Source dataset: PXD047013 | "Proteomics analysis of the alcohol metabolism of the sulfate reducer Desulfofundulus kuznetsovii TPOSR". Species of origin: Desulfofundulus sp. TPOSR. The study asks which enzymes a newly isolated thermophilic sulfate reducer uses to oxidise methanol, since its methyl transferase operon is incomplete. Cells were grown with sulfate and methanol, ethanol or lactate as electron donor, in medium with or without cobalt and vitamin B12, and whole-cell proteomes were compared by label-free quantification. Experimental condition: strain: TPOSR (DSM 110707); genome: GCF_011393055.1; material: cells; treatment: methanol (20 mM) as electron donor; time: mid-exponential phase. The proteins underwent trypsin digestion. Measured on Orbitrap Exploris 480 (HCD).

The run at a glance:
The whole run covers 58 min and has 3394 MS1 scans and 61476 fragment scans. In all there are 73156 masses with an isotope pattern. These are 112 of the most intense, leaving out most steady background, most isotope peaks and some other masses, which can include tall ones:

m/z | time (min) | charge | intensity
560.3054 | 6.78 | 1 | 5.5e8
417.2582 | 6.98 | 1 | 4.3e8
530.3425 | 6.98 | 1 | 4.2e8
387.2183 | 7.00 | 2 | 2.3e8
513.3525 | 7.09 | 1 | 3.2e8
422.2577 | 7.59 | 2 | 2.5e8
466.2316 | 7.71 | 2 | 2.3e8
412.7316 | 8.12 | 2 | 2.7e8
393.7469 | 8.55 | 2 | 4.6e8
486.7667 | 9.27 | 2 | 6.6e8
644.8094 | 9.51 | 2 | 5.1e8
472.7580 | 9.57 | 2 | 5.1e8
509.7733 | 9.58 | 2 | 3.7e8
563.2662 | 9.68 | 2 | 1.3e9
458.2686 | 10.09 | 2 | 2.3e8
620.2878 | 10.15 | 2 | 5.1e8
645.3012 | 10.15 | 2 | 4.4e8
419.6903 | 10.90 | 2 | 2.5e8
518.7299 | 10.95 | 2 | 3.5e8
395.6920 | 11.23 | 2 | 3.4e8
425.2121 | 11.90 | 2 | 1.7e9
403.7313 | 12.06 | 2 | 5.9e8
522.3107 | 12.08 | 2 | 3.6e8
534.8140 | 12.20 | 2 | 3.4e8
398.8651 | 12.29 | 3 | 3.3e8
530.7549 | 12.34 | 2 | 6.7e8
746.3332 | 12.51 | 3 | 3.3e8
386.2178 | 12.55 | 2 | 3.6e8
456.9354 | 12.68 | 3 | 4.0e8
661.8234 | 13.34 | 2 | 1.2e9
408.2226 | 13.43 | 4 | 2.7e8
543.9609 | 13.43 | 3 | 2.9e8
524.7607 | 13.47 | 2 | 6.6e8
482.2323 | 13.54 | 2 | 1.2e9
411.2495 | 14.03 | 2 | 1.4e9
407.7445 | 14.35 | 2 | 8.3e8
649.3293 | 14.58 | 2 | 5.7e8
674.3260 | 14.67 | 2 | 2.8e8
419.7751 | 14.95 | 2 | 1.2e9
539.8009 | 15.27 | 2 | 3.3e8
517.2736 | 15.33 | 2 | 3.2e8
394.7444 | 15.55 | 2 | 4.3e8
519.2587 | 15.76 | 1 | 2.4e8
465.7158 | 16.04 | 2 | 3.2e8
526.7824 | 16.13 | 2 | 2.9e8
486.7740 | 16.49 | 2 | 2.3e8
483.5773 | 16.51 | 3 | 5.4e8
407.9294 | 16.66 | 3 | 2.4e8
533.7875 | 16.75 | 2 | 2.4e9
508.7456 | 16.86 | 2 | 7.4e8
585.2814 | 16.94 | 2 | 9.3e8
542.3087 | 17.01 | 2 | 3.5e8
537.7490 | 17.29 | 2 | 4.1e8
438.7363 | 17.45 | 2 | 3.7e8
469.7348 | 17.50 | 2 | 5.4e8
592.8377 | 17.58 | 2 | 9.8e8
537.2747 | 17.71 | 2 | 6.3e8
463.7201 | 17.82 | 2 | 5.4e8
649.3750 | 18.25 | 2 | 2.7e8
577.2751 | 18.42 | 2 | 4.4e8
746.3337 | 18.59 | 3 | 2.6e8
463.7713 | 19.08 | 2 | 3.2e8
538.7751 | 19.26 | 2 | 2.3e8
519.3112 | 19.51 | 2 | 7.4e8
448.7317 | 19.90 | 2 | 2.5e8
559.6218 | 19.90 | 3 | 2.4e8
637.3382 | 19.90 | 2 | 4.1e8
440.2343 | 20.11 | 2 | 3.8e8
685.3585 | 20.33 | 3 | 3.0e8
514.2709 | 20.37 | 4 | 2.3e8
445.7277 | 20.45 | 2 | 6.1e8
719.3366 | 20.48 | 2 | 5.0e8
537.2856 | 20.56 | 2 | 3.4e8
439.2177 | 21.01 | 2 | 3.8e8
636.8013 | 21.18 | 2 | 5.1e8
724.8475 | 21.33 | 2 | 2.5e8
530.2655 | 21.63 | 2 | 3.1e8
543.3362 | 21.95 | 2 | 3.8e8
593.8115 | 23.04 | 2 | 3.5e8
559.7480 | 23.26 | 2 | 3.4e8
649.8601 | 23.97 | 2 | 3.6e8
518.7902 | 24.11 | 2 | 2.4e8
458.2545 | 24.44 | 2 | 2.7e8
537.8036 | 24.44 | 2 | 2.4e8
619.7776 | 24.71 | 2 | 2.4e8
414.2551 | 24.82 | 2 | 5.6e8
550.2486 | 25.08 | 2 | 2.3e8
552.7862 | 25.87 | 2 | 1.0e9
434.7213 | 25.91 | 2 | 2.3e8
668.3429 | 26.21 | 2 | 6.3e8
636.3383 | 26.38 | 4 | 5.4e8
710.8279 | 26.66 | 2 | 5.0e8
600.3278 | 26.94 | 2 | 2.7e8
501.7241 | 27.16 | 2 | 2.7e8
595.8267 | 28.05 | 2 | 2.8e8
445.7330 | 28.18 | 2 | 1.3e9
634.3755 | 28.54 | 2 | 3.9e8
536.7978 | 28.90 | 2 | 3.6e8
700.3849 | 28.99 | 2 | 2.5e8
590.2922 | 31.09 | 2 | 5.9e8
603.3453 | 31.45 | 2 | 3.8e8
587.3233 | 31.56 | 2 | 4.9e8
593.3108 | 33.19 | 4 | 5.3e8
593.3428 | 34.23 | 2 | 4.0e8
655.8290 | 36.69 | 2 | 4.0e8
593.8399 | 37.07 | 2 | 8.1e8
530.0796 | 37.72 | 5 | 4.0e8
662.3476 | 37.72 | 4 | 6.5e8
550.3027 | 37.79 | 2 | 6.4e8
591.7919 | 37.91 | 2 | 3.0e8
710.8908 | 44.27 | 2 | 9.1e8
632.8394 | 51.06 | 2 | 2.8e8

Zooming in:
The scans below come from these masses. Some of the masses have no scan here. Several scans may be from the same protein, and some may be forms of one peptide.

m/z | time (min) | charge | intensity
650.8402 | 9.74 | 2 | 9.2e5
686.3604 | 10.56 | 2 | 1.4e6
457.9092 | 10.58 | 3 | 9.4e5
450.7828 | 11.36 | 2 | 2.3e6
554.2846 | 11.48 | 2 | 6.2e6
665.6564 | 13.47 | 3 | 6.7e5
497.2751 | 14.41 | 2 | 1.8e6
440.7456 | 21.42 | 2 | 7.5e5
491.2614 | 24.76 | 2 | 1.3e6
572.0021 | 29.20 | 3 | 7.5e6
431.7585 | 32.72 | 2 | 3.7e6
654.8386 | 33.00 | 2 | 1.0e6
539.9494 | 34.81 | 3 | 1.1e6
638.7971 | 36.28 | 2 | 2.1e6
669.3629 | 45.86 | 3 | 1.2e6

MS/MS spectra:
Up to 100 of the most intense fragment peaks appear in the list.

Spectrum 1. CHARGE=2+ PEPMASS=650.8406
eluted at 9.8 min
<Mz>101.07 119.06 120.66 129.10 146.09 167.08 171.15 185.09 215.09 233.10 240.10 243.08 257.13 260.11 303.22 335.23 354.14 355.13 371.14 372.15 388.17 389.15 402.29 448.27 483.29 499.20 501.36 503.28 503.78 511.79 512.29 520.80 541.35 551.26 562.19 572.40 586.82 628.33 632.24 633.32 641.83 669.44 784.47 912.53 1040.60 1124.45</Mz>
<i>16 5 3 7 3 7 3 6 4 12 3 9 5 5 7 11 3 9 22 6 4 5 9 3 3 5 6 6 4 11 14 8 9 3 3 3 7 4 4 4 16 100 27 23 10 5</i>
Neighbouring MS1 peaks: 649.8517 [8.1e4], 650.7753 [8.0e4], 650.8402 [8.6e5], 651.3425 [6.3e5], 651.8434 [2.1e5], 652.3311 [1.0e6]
Plausible peptides:
1. EMQQDPAVVRK 99%
Fragment ions: 303.22 -> y2, 402.29 -> y3, 501.36 -> y4, 572.40 -> y5, 669.44 -> y6, 335.23 -> y6++, 784.47 -> y7, 912.53 -> y8, 1040.60 -> y9, 520.80 -> y9++, 389.15 -> b3, 632.24 -> b5, 129.10 -> y1-H2O, 448.27 -> y8-NH3++, 511.79 -> y9-H2O++, 512.29 -> y9-NH3++, 243.08 -> b2-H2O, 371.14 -> b3-H2O, 499.20 -> b4-H2O, 233.10 -> a2, 641.83 -> p-H2O++, 257.13 -> internal QQ, 260.11 -> internal MQ, 372.15 -> internal QQD, 388.17 -> internal MQQ, 101.07 -> Q immonium

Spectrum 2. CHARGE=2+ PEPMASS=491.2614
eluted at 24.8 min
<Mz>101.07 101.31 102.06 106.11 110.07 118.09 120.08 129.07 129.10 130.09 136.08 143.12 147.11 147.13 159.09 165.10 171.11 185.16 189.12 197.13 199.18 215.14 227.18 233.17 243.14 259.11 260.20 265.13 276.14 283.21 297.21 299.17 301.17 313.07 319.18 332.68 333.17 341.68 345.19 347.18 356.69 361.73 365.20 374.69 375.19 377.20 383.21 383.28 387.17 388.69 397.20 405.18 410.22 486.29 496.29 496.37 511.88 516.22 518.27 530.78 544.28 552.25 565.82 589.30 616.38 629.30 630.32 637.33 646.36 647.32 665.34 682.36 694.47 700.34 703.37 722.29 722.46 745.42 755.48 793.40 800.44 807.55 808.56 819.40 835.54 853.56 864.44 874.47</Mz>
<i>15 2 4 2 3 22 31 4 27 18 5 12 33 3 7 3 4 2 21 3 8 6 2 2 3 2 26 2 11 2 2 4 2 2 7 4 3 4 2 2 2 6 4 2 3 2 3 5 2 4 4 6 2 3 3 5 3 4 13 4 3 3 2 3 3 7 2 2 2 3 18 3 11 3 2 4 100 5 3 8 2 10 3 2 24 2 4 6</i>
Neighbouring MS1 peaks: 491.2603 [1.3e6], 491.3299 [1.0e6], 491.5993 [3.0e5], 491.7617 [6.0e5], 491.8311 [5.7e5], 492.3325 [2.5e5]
Plausible peptides:
1. M(ox)KELFQAV 99%
Fragment ions: 118.09 -> y1, 189.12 -> y2, 276.14 -> b2, 405.18 -> b3, 518.27 -> b4, 665.34 -> b5, 333.17 -> b5++, 793.40 -> b6, 397.20 -> b6++, 864.44 -> b7, 171.11 -> y2-H2O, 299.17 -> y3-H2O, 259.11 -> b2-NH3, 387.17 -> b3-H2O, 647.32 -> b5-H2O, 388.69 -> b6-NH3++, 101.07 -> Q immonium, 102.06 -> E immonium, 120.08 -> F immonium

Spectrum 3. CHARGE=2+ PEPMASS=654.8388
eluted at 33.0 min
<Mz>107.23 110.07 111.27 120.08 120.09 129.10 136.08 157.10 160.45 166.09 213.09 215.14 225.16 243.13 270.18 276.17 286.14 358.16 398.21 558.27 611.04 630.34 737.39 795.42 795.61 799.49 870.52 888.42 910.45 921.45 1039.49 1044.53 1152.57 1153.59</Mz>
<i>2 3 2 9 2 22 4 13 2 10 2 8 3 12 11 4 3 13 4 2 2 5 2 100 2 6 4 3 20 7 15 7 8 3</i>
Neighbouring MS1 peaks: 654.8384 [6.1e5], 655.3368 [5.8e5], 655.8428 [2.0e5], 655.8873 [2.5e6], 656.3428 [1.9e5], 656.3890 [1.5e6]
Plausible peptides:
1. GVLEDPGRYGVF 99%
Fragment ions: 166.09 -> y1, 795.42 -> y7, 398.21 -> y7++, 910.45 -> y8, 1039.49 -> y9, 1152.57 -> y10, 157.10 -> b2, 270.18 -> b3, 129.10 -> a2, 213.09 -> internal DP, 215.14 -> internal LE-CO, 243.13 -> internal LE, 358.16 -> internal LED, 630.34 -> internal PGRYGV, 120.08 -> F immonium, 136.08 -> Y immonium

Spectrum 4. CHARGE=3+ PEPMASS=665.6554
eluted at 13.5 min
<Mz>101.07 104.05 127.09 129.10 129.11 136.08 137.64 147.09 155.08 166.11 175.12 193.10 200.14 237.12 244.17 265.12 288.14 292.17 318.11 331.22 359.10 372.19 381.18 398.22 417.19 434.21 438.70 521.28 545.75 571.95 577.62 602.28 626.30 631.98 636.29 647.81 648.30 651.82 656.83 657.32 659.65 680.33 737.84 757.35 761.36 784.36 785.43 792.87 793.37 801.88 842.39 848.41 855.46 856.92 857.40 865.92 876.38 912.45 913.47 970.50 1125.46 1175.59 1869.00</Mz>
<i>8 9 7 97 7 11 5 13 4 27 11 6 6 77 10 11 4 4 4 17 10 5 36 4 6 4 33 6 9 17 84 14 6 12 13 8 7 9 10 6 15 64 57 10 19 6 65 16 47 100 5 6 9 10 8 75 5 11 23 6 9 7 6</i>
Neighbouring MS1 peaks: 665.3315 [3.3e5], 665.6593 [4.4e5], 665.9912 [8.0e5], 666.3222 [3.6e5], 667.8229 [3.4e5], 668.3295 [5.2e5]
Plausible peptides:
1. TYKQDGVIVDDGEEDRR 99%
Fragment ions: 175.12 -> y1, 331.22 -> y2, 166.11 -> y2++, 761.36 -> y6, 381.18 -> y6++, 876.38 -> y7, 438.70 -> y7++, 545.75 -> y9++, 602.28 -> y10++, 651.82 -> y11++, 680.33 -> y12++, 737.84 -> y13++, 801.88 -> y14++, 865.92 -> y15++, 577.62 -> y15+++, 265.12 -> b2, 521.28 -> b4, 792.87 -> y14-H2O++, 793.37 -> y14-NH3++, 856.92 -> y15-H2O++, 857.40 -> y15-NH3++, 237.12 -> a2, 659.65 -> p-H2O+++, 292.17 -> internal YK, 372.19 -> internal KQD, 101.07 -> Q immonium, 129.11 -> R immonium, 136.08 -> Y immonium

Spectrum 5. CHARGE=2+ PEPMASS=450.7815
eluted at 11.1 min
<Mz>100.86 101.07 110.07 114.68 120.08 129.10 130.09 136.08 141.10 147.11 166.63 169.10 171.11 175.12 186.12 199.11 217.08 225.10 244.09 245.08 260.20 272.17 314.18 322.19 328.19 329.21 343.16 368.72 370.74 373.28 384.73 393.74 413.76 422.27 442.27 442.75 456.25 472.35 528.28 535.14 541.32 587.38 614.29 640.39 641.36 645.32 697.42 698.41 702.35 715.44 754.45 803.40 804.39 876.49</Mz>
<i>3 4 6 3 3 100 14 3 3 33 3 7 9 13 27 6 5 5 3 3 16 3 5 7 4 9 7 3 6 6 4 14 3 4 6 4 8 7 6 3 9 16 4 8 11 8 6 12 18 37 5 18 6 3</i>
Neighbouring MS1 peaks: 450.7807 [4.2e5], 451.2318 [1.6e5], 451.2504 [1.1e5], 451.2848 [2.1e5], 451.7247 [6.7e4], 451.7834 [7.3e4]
Plausible peptides:
1. GKQDVLLK 99%
Fragment ions: 147.11 -> y1, 260.20 -> y2, 373.28 -> y3, 472.35 -> y4, 587.38 -> y5, 715.44 -> y6, 422.27 -> y7++, 186.12 -> b2, 314.18 -> b3, 528.28 -> b5, 641.36 -> b6, 754.45 -> b7, 129.10 -> y1-H2O, 130.09 -> y1-NH3, 697.42 -> y6-H2O, 698.41 -> y6-NH3, 413.76 -> y7-NH3++, 169.10 -> b2-NH3, 368.72 -> b7-H2O++, 442.27 -> p-NH3++, 244.09 -> internal QD, 328.19 -> internal DVL, 343.16 -> internal QDV, 456.25 -> internal QDVL, 101.07 -> Q immonium

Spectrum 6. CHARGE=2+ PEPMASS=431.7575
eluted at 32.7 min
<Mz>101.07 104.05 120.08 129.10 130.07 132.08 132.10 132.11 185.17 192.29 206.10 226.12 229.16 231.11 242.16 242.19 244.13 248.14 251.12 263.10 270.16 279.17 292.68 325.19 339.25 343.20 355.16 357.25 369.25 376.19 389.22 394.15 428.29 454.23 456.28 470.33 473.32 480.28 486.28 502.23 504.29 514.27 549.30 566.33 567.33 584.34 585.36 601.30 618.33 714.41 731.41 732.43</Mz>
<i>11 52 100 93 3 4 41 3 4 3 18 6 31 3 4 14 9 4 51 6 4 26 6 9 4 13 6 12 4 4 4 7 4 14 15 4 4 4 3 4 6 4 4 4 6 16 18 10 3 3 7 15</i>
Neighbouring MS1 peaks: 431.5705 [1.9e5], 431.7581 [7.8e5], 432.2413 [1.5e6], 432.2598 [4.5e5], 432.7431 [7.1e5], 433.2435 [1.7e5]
Plausible peptides:
1. DKVIQFL 95%
Fragment ions: 132.10 -> y1, 279.17 -> y2, 244.13 -> b2, 343.20 -> b3, 456.28 -> b4, 584.34 -> b5, 292.68 -> b5++, 731.41 -> b6, 226.12 -> b2-H2O, 325.19 -> b3-H2O, 566.33 -> b5-H2O, 428.29 -> a4, 101.07 -> Q immonium, 120.08 -> F immonium

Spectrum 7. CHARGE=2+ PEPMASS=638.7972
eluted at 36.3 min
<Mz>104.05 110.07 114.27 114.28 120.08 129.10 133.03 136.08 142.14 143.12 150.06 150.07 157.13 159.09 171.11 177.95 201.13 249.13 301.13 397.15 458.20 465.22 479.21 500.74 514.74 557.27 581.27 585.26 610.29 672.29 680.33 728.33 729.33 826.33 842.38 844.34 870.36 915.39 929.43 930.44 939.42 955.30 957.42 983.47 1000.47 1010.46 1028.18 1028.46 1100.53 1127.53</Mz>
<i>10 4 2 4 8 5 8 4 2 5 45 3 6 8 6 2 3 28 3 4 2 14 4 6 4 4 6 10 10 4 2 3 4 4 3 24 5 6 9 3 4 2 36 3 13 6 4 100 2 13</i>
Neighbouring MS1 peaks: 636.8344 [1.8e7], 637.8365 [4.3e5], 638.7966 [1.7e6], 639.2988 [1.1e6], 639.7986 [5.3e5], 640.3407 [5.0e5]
Plausible peptides:
1. GGWFHSGDLAVM 99%
Fragment ions: 150.06 -> y1, 249.13 -> y2, 610.29 -> y11++, 301.13 -> b3, 585.26 -> b5, 672.29 -> b6, 844.34 -> b8, 957.42 -> b9, 479.21 -> b9++, 1028.46 -> b10, 514.74 -> b10++, 1127.53 -> b11, 826.33 -> b8-H2O, 939.42 -> b9-H2O, 557.27 -> a5, 929.43 -> a9, 1000.47 -> a10, 143.12 -> internal AV-CO, 171.11 -> internal AV, 397.15 -> internal HSGD, 104.05 -> M immonium, 110.07 -> H immonium, 120.08 -> F immonium, 159.09 -> W immonium

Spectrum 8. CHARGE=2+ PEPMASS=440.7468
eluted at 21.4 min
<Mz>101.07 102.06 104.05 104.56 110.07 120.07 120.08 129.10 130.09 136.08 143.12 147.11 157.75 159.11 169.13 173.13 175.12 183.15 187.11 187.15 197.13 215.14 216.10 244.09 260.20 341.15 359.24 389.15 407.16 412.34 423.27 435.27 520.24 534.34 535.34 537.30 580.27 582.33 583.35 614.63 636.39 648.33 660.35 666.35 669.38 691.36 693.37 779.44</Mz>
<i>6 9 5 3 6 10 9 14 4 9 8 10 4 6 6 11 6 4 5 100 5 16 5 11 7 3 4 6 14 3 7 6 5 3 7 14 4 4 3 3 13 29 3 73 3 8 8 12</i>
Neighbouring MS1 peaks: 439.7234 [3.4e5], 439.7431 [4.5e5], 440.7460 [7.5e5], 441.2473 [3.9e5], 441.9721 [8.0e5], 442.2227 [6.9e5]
Plausible peptides:
1. TLENYLK 99%
Fragment ions: 147.11 -> y1, 260.20 -> y2, 423.27 -> y3, 537.30 -> y4, 666.35 -> y5, 779.44 -> y6, 215.14 -> b2, 129.10 -> y1-H2O, 130.09 -> y1-NH3, 197.13 -> b2-H2O, 187.15 -> a2, 216.10 -> internal EN-CO, 244.09 -> internal EN, 389.15 -> internal ENY-H2O, 407.16 -> internal ENY, 520.24 -> internal LENY, 102.06 -> E immonium, 136.08 -> Y immonium

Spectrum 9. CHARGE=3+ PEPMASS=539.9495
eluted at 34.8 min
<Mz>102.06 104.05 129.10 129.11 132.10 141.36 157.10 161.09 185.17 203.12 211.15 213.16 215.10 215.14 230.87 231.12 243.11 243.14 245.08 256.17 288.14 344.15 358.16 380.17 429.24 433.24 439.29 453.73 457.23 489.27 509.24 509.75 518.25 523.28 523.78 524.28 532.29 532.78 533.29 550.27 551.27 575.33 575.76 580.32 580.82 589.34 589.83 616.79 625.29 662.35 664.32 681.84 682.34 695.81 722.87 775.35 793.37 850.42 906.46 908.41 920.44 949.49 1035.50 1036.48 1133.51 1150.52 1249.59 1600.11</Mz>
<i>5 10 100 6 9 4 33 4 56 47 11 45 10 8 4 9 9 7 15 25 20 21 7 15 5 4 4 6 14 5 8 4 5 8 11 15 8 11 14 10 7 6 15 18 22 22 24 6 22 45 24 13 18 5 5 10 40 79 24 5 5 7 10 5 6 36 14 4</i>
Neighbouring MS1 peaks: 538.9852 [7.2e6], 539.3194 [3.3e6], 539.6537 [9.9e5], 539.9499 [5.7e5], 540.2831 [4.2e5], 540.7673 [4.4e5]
Plausible peptides:
1. GVVLVDEIENGLHHS 99%
Fragment ions: 243.11 -> y2, 380.17 -> y3, 550.27 -> y5, 664.32 -> y6, 793.37 -> y7, 906.46 -> y8, 453.73 -> y8++, 1035.50 -> y9, 518.25 -> y9++, 1150.52 -> y10, 575.76 -> y10++, 1249.59 -> y11, 625.29 -> y11++, 681.84 -> y12++, 157.10 -> b2, 256.17 -> b3, 775.35 -> y7-H2O, 509.24 -> y9-H2O++, 1133.51 -> y10-NH3, 616.79 -> y11-NH3++, 722.87 -> y13-NH3++, 129.10 -> a2, 344.15 -> internal VDE, 358.16 -> internal DEI, 457.23 -> internal LVDE, 102.06 -> E immonium, 682.34 -> y12++ isotope

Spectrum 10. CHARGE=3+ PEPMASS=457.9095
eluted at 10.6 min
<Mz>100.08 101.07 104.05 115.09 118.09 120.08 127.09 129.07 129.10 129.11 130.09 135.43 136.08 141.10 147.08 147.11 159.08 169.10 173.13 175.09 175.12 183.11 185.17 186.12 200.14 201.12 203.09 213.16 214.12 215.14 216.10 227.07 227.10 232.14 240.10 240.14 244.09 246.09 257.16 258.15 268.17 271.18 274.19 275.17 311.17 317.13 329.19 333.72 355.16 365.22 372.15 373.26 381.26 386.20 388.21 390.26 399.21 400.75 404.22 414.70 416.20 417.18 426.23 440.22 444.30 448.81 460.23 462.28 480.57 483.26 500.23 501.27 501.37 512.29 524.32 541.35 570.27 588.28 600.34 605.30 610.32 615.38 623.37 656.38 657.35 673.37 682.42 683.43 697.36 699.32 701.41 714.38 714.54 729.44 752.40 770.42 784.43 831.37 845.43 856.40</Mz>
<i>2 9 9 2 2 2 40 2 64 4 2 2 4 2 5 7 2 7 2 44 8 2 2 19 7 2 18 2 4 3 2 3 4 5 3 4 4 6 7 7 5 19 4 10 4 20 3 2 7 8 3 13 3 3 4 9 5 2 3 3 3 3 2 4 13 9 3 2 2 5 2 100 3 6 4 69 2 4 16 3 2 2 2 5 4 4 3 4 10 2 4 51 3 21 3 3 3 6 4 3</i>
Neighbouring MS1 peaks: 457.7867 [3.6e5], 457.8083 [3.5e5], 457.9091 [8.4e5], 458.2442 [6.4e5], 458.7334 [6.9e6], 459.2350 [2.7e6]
Plausible peptides:
1. AKEMQQDPAVVR 99%
Fragment ions: 175.12 -> y1, 274.19 -> y2, 373.26 -> y3, 444.30 -> y4, 541.35 -> y5, 271.18 -> y5++, 656.38 -> y6, 200.14 -> b2, 329.19 -> b3, 460.23 -> b4, 588.28 -> b5, 831.37 -> b7, 257.16 -> y2-NH3, 524.32 -> y5-NH3, 183.11 -> b2-NH3, 311.17 -> b3-H2O, 570.27 -> b5-H2O, 699.32 -> b6-NH3, 268.17 -> internal PAV, 372.15 -> internal QQD, 101.07 -> Q immonium, 104.05 -> M immonium, 129.11 -> R immonium

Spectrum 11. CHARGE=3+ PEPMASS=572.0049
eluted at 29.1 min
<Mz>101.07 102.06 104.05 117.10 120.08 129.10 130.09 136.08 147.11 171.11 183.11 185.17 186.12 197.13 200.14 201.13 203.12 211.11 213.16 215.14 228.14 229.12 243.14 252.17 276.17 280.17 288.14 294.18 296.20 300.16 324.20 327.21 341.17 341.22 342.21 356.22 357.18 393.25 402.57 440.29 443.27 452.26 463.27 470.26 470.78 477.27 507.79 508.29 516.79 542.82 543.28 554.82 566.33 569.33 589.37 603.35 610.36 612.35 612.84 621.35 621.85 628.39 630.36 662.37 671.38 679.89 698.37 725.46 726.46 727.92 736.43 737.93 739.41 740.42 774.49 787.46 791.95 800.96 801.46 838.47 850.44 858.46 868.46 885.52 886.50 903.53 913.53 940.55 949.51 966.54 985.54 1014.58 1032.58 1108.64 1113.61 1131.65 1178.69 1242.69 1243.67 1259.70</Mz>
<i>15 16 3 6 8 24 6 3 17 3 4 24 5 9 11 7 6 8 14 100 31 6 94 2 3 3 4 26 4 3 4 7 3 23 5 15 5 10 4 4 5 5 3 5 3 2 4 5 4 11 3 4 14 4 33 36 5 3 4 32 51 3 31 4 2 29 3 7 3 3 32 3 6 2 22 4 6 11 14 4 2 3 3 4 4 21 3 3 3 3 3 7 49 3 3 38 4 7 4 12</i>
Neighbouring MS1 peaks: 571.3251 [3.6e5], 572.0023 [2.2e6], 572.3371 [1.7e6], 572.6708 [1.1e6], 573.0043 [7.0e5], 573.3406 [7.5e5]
Plausible peptides:
1. LELVQVEEGKPVVFK 90%
Fragment ions: 147.11 -> y1, 294.18 -> y2, 393.25 -> y3, 197.13 -> y3++, 589.37 -> y5, 774.49 -> y7, 903.53 -> y8, 1032.58 -> y9, 516.79 -> y9++, 1131.65 -> y10, 566.33 -> y10++, 1259.70 -> y11, 630.36 -> y11++, 679.89 -> y12++, 736.43 -> y13++, 800.96 -> y14++, 243.14 -> b2, 356.22 -> b3, 129.10 -> y1-H2O, 130.09 -> y1-NH3, 276.17 -> y2-H2O, 885.52 -> y8-H2O, 886.50 -> y8-NH3, 443.27 -> y8-H2O++, 507.79 -> y9-H2O++, 621.35 -> y11-H2O++, 621.85 -> y11-NH3++, 671.38 -> y12-NH3++, 727.92 -> y13-NH3++, 791.95 -> y14-H2O++, 215.14 -> a2, 185.17 -> internal LV-CO, 186.12 -> internal GK, 200.14 -> internal VQ-CO, 201.13 -> internal VE-CO, 211.11 -> internal VE-H2O, 213.16 -> internal LV, 228.14 -> internal VQ, 229.12 -> internal VE, 296.20 -> internal PVV, 327.21 -> internal VQV, 341.22 -> internal LVQ, 357.18 -> internal QVE, 440.29 -> internal LVQV, 470.26 -> internal ELVQ, 101.07 -> Q immonium, 102.06 -> E immonium, 120.08 -> F immonium, 508.29 -> y9-H2O++ isotope, 801.46 -> y14++ isotope

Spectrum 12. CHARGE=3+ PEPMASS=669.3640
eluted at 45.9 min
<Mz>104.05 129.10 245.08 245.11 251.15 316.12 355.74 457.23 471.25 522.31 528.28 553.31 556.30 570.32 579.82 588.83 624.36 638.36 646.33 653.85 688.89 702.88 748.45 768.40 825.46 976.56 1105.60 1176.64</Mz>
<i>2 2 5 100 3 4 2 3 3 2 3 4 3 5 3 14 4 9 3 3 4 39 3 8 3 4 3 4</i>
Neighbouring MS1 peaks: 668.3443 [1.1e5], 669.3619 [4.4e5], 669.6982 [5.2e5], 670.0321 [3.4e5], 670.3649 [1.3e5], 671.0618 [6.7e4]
Plausible peptides:
1. HIGKQALLDEAVEMLIPE 99%
Fragment ions: 245.11 -> y2, 251.15 -> b2, 748.45 -> b7, 976.56 -> b9, 1105.60 -> b10, 553.31 -> b10++, 1176.64 -> b11, 588.83 -> b11++, 638.36 -> b12++, 702.88 -> b13++, 768.40 -> b14++, 579.82 -> b11-H2O++, 316.12 -> internal DEA, 471.25 -> internal LLDE, 104.05 -> M immonium

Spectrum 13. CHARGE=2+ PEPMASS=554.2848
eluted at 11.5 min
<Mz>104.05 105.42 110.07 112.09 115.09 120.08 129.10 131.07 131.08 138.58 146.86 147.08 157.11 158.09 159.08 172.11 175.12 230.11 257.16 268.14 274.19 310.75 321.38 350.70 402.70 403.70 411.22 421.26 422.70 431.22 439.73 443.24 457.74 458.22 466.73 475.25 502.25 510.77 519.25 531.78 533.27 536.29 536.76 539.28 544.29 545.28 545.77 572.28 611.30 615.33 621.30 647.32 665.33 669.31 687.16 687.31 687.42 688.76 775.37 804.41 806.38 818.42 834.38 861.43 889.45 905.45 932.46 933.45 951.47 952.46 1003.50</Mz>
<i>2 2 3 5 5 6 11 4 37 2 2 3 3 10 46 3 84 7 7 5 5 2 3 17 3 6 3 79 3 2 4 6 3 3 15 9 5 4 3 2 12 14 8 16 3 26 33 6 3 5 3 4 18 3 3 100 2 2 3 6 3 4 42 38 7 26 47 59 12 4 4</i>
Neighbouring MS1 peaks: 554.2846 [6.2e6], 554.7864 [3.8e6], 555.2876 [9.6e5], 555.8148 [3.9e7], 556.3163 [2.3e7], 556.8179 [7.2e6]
Plausible peptides:
1. SAAGREDFVR 99%
Fragment ions: 175.12 -> y1, 274.19 -> y2, 421.26 -> y3, 536.29 -> y4, 665.33 -> y5, 411.22 -> y6++, 439.73 -> y7++, 475.25 -> y8++, 510.77 -> y9++, 159.08 -> b2, 230.11 -> b3, 443.24 -> b5, 572.28 -> b6, 687.31 -> b7, 834.38 -> b8, 933.45 -> b9, 157.11 -> y1-H2O, 158.09 -> y1-NH3, 257.16 -> y2-NH3, 519.25 -> y4-NH3, 647.32 -> y5-H2O, 804.41 -> y6-NH3, 402.70 -> y6-NH3++, 861.43 -> y7-NH3, 431.22 -> y7-NH3++, 932.46 -> y8-NH3, 466.73 -> y8-NH3++, 1003.50 -> y9-NH3, 502.25 -> y9-NH3++, 458.22 -> b9-H2O++, 131.08 -> a2, 544.29 -> a6, 905.45 -> a9, 545.28 -> p-H2O++, 545.77 -> p-NH3++, 112.09 -> R-NH3 immonium, 120.08 -> F immonium

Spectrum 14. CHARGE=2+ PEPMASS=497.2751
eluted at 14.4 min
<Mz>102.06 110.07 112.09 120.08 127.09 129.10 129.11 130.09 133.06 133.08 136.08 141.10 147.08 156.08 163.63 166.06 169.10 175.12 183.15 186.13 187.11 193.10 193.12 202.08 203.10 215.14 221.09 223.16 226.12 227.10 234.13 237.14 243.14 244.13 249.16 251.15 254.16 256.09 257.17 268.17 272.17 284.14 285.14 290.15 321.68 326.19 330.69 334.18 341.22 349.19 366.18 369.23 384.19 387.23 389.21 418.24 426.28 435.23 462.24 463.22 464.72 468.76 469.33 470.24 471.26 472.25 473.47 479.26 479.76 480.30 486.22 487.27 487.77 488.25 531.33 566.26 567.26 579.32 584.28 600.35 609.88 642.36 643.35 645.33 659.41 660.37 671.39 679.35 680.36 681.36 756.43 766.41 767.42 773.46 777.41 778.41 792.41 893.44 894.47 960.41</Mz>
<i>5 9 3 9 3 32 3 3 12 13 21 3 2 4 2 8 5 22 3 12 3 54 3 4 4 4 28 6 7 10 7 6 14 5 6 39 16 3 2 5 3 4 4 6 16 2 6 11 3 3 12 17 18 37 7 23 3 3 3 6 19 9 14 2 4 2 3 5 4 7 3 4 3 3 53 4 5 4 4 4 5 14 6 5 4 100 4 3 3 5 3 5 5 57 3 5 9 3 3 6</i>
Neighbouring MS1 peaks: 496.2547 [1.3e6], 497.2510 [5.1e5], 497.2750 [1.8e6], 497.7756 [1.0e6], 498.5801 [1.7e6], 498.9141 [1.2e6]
Plausible peptides:
1. GYIEIKDR 99%
Fragment ions: 175.12 -> y1, 290.15 -> y2, 418.24 -> y3, 531.33 -> y4, 660.37 -> y5, 330.69 -> y5++, 773.46 -> y6, 387.23 -> y6++, 468.76 -> y7++, 221.09 -> b2, 334.18 -> b3, 463.22 -> b4, 257.17 -> y4-H2O++, 642.36 -> y5-H2O, 643.35 -> y5-NH3, 321.68 -> y5-H2O++, 756.43 -> y6-NH3, 193.10 -> a2, 435.23 -> a4, 215.14 -> internal IE-CO, 243.14 -> internal IE, 244.13 -> internal KD, 102.06 -> E immonium, 112.09 -> R-NH3 immonium, 129.11 -> R immonium, 136.08 -> Y immonium

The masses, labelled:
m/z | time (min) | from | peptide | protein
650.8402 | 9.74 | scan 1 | EMQQDPAVVRK | tig
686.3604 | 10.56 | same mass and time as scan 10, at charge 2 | AKEMQQDPAVVR | tig
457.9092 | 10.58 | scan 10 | AKEMQQDPAVVR | tig
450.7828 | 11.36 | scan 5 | GKQDVLLK | AAA family ATPase (A0A6N7IMD9)
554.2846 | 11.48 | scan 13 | SAAGREDFVR | Molybdopterin molybdenumtransferase (A0A1M6E9V3)
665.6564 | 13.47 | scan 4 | TYKQDGVIVDDGEEDRR | DNA-binding transcriptional regulator, Lrp family (A0A1M6KAD2)
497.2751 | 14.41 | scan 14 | GYIEIKDR | Fatty-acyl-CoA synthase (A0A1M6K6N0)
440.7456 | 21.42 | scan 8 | TLENYLK | tig
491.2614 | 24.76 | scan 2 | M(ox)KELFQAV | Molybdopterin molybdenumtransferase (A0A1M6E9V3)
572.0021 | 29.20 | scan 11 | LELVQVEEGKPVVFK | tig
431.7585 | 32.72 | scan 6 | DKVIQFL | tig
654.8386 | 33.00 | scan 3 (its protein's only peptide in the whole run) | GVLEDPGRYGVF | CobQ/CobB/MinD/ParA nucleotide binding domain-containing protein (A0A1M6I797) (rests on one peptide)
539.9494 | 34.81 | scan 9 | GVVLVDEIENGLHHS | AAA family ATPase (A0A6N7IMD9)
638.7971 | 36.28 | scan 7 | GGWFHSGDLAVM | Fatty-acyl-CoA synthase (A0A1M6K6N0)
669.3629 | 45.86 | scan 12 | HIGKQALLDEAVEMLIPE | tig

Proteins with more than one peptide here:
- Scans 1, 6, 8, 10, 11 and 12: 6 peptides of Trigger factor (tig, A0A1M6IYP4, Desulfofundulus thermosubterraneus). These scans cover residues 57-74, 93-107, 329-335, 386-398 and 416-422 of its 438 residues.
- Scans 2 and 13: 2 peptides of Molybdopterin molybdenumtransferase (SAMN02745219_01156, A0A1M6E9V3, Desulfofundulus thermosubterraneus). These scans cover residues 1-8 and 349-358 of its 410 residues.
- Scans 5 and 9: 2 peptides of AAA family ATPase (GFC01_00425, A0A6N7IMD9, Desulfofundulus thermobenzoicus). These scans cover residues 207-214 and 272-286 of its 364 residues.
- Scans 7 and 14: 2 peptides of Fatty-acyl-CoA synthase (SAMN02745219_02795, A0A1M6K6N0, Desulfofundulus thermosubterraneus). These scans cover residues 405-416 and 420-427 of its 536 residues.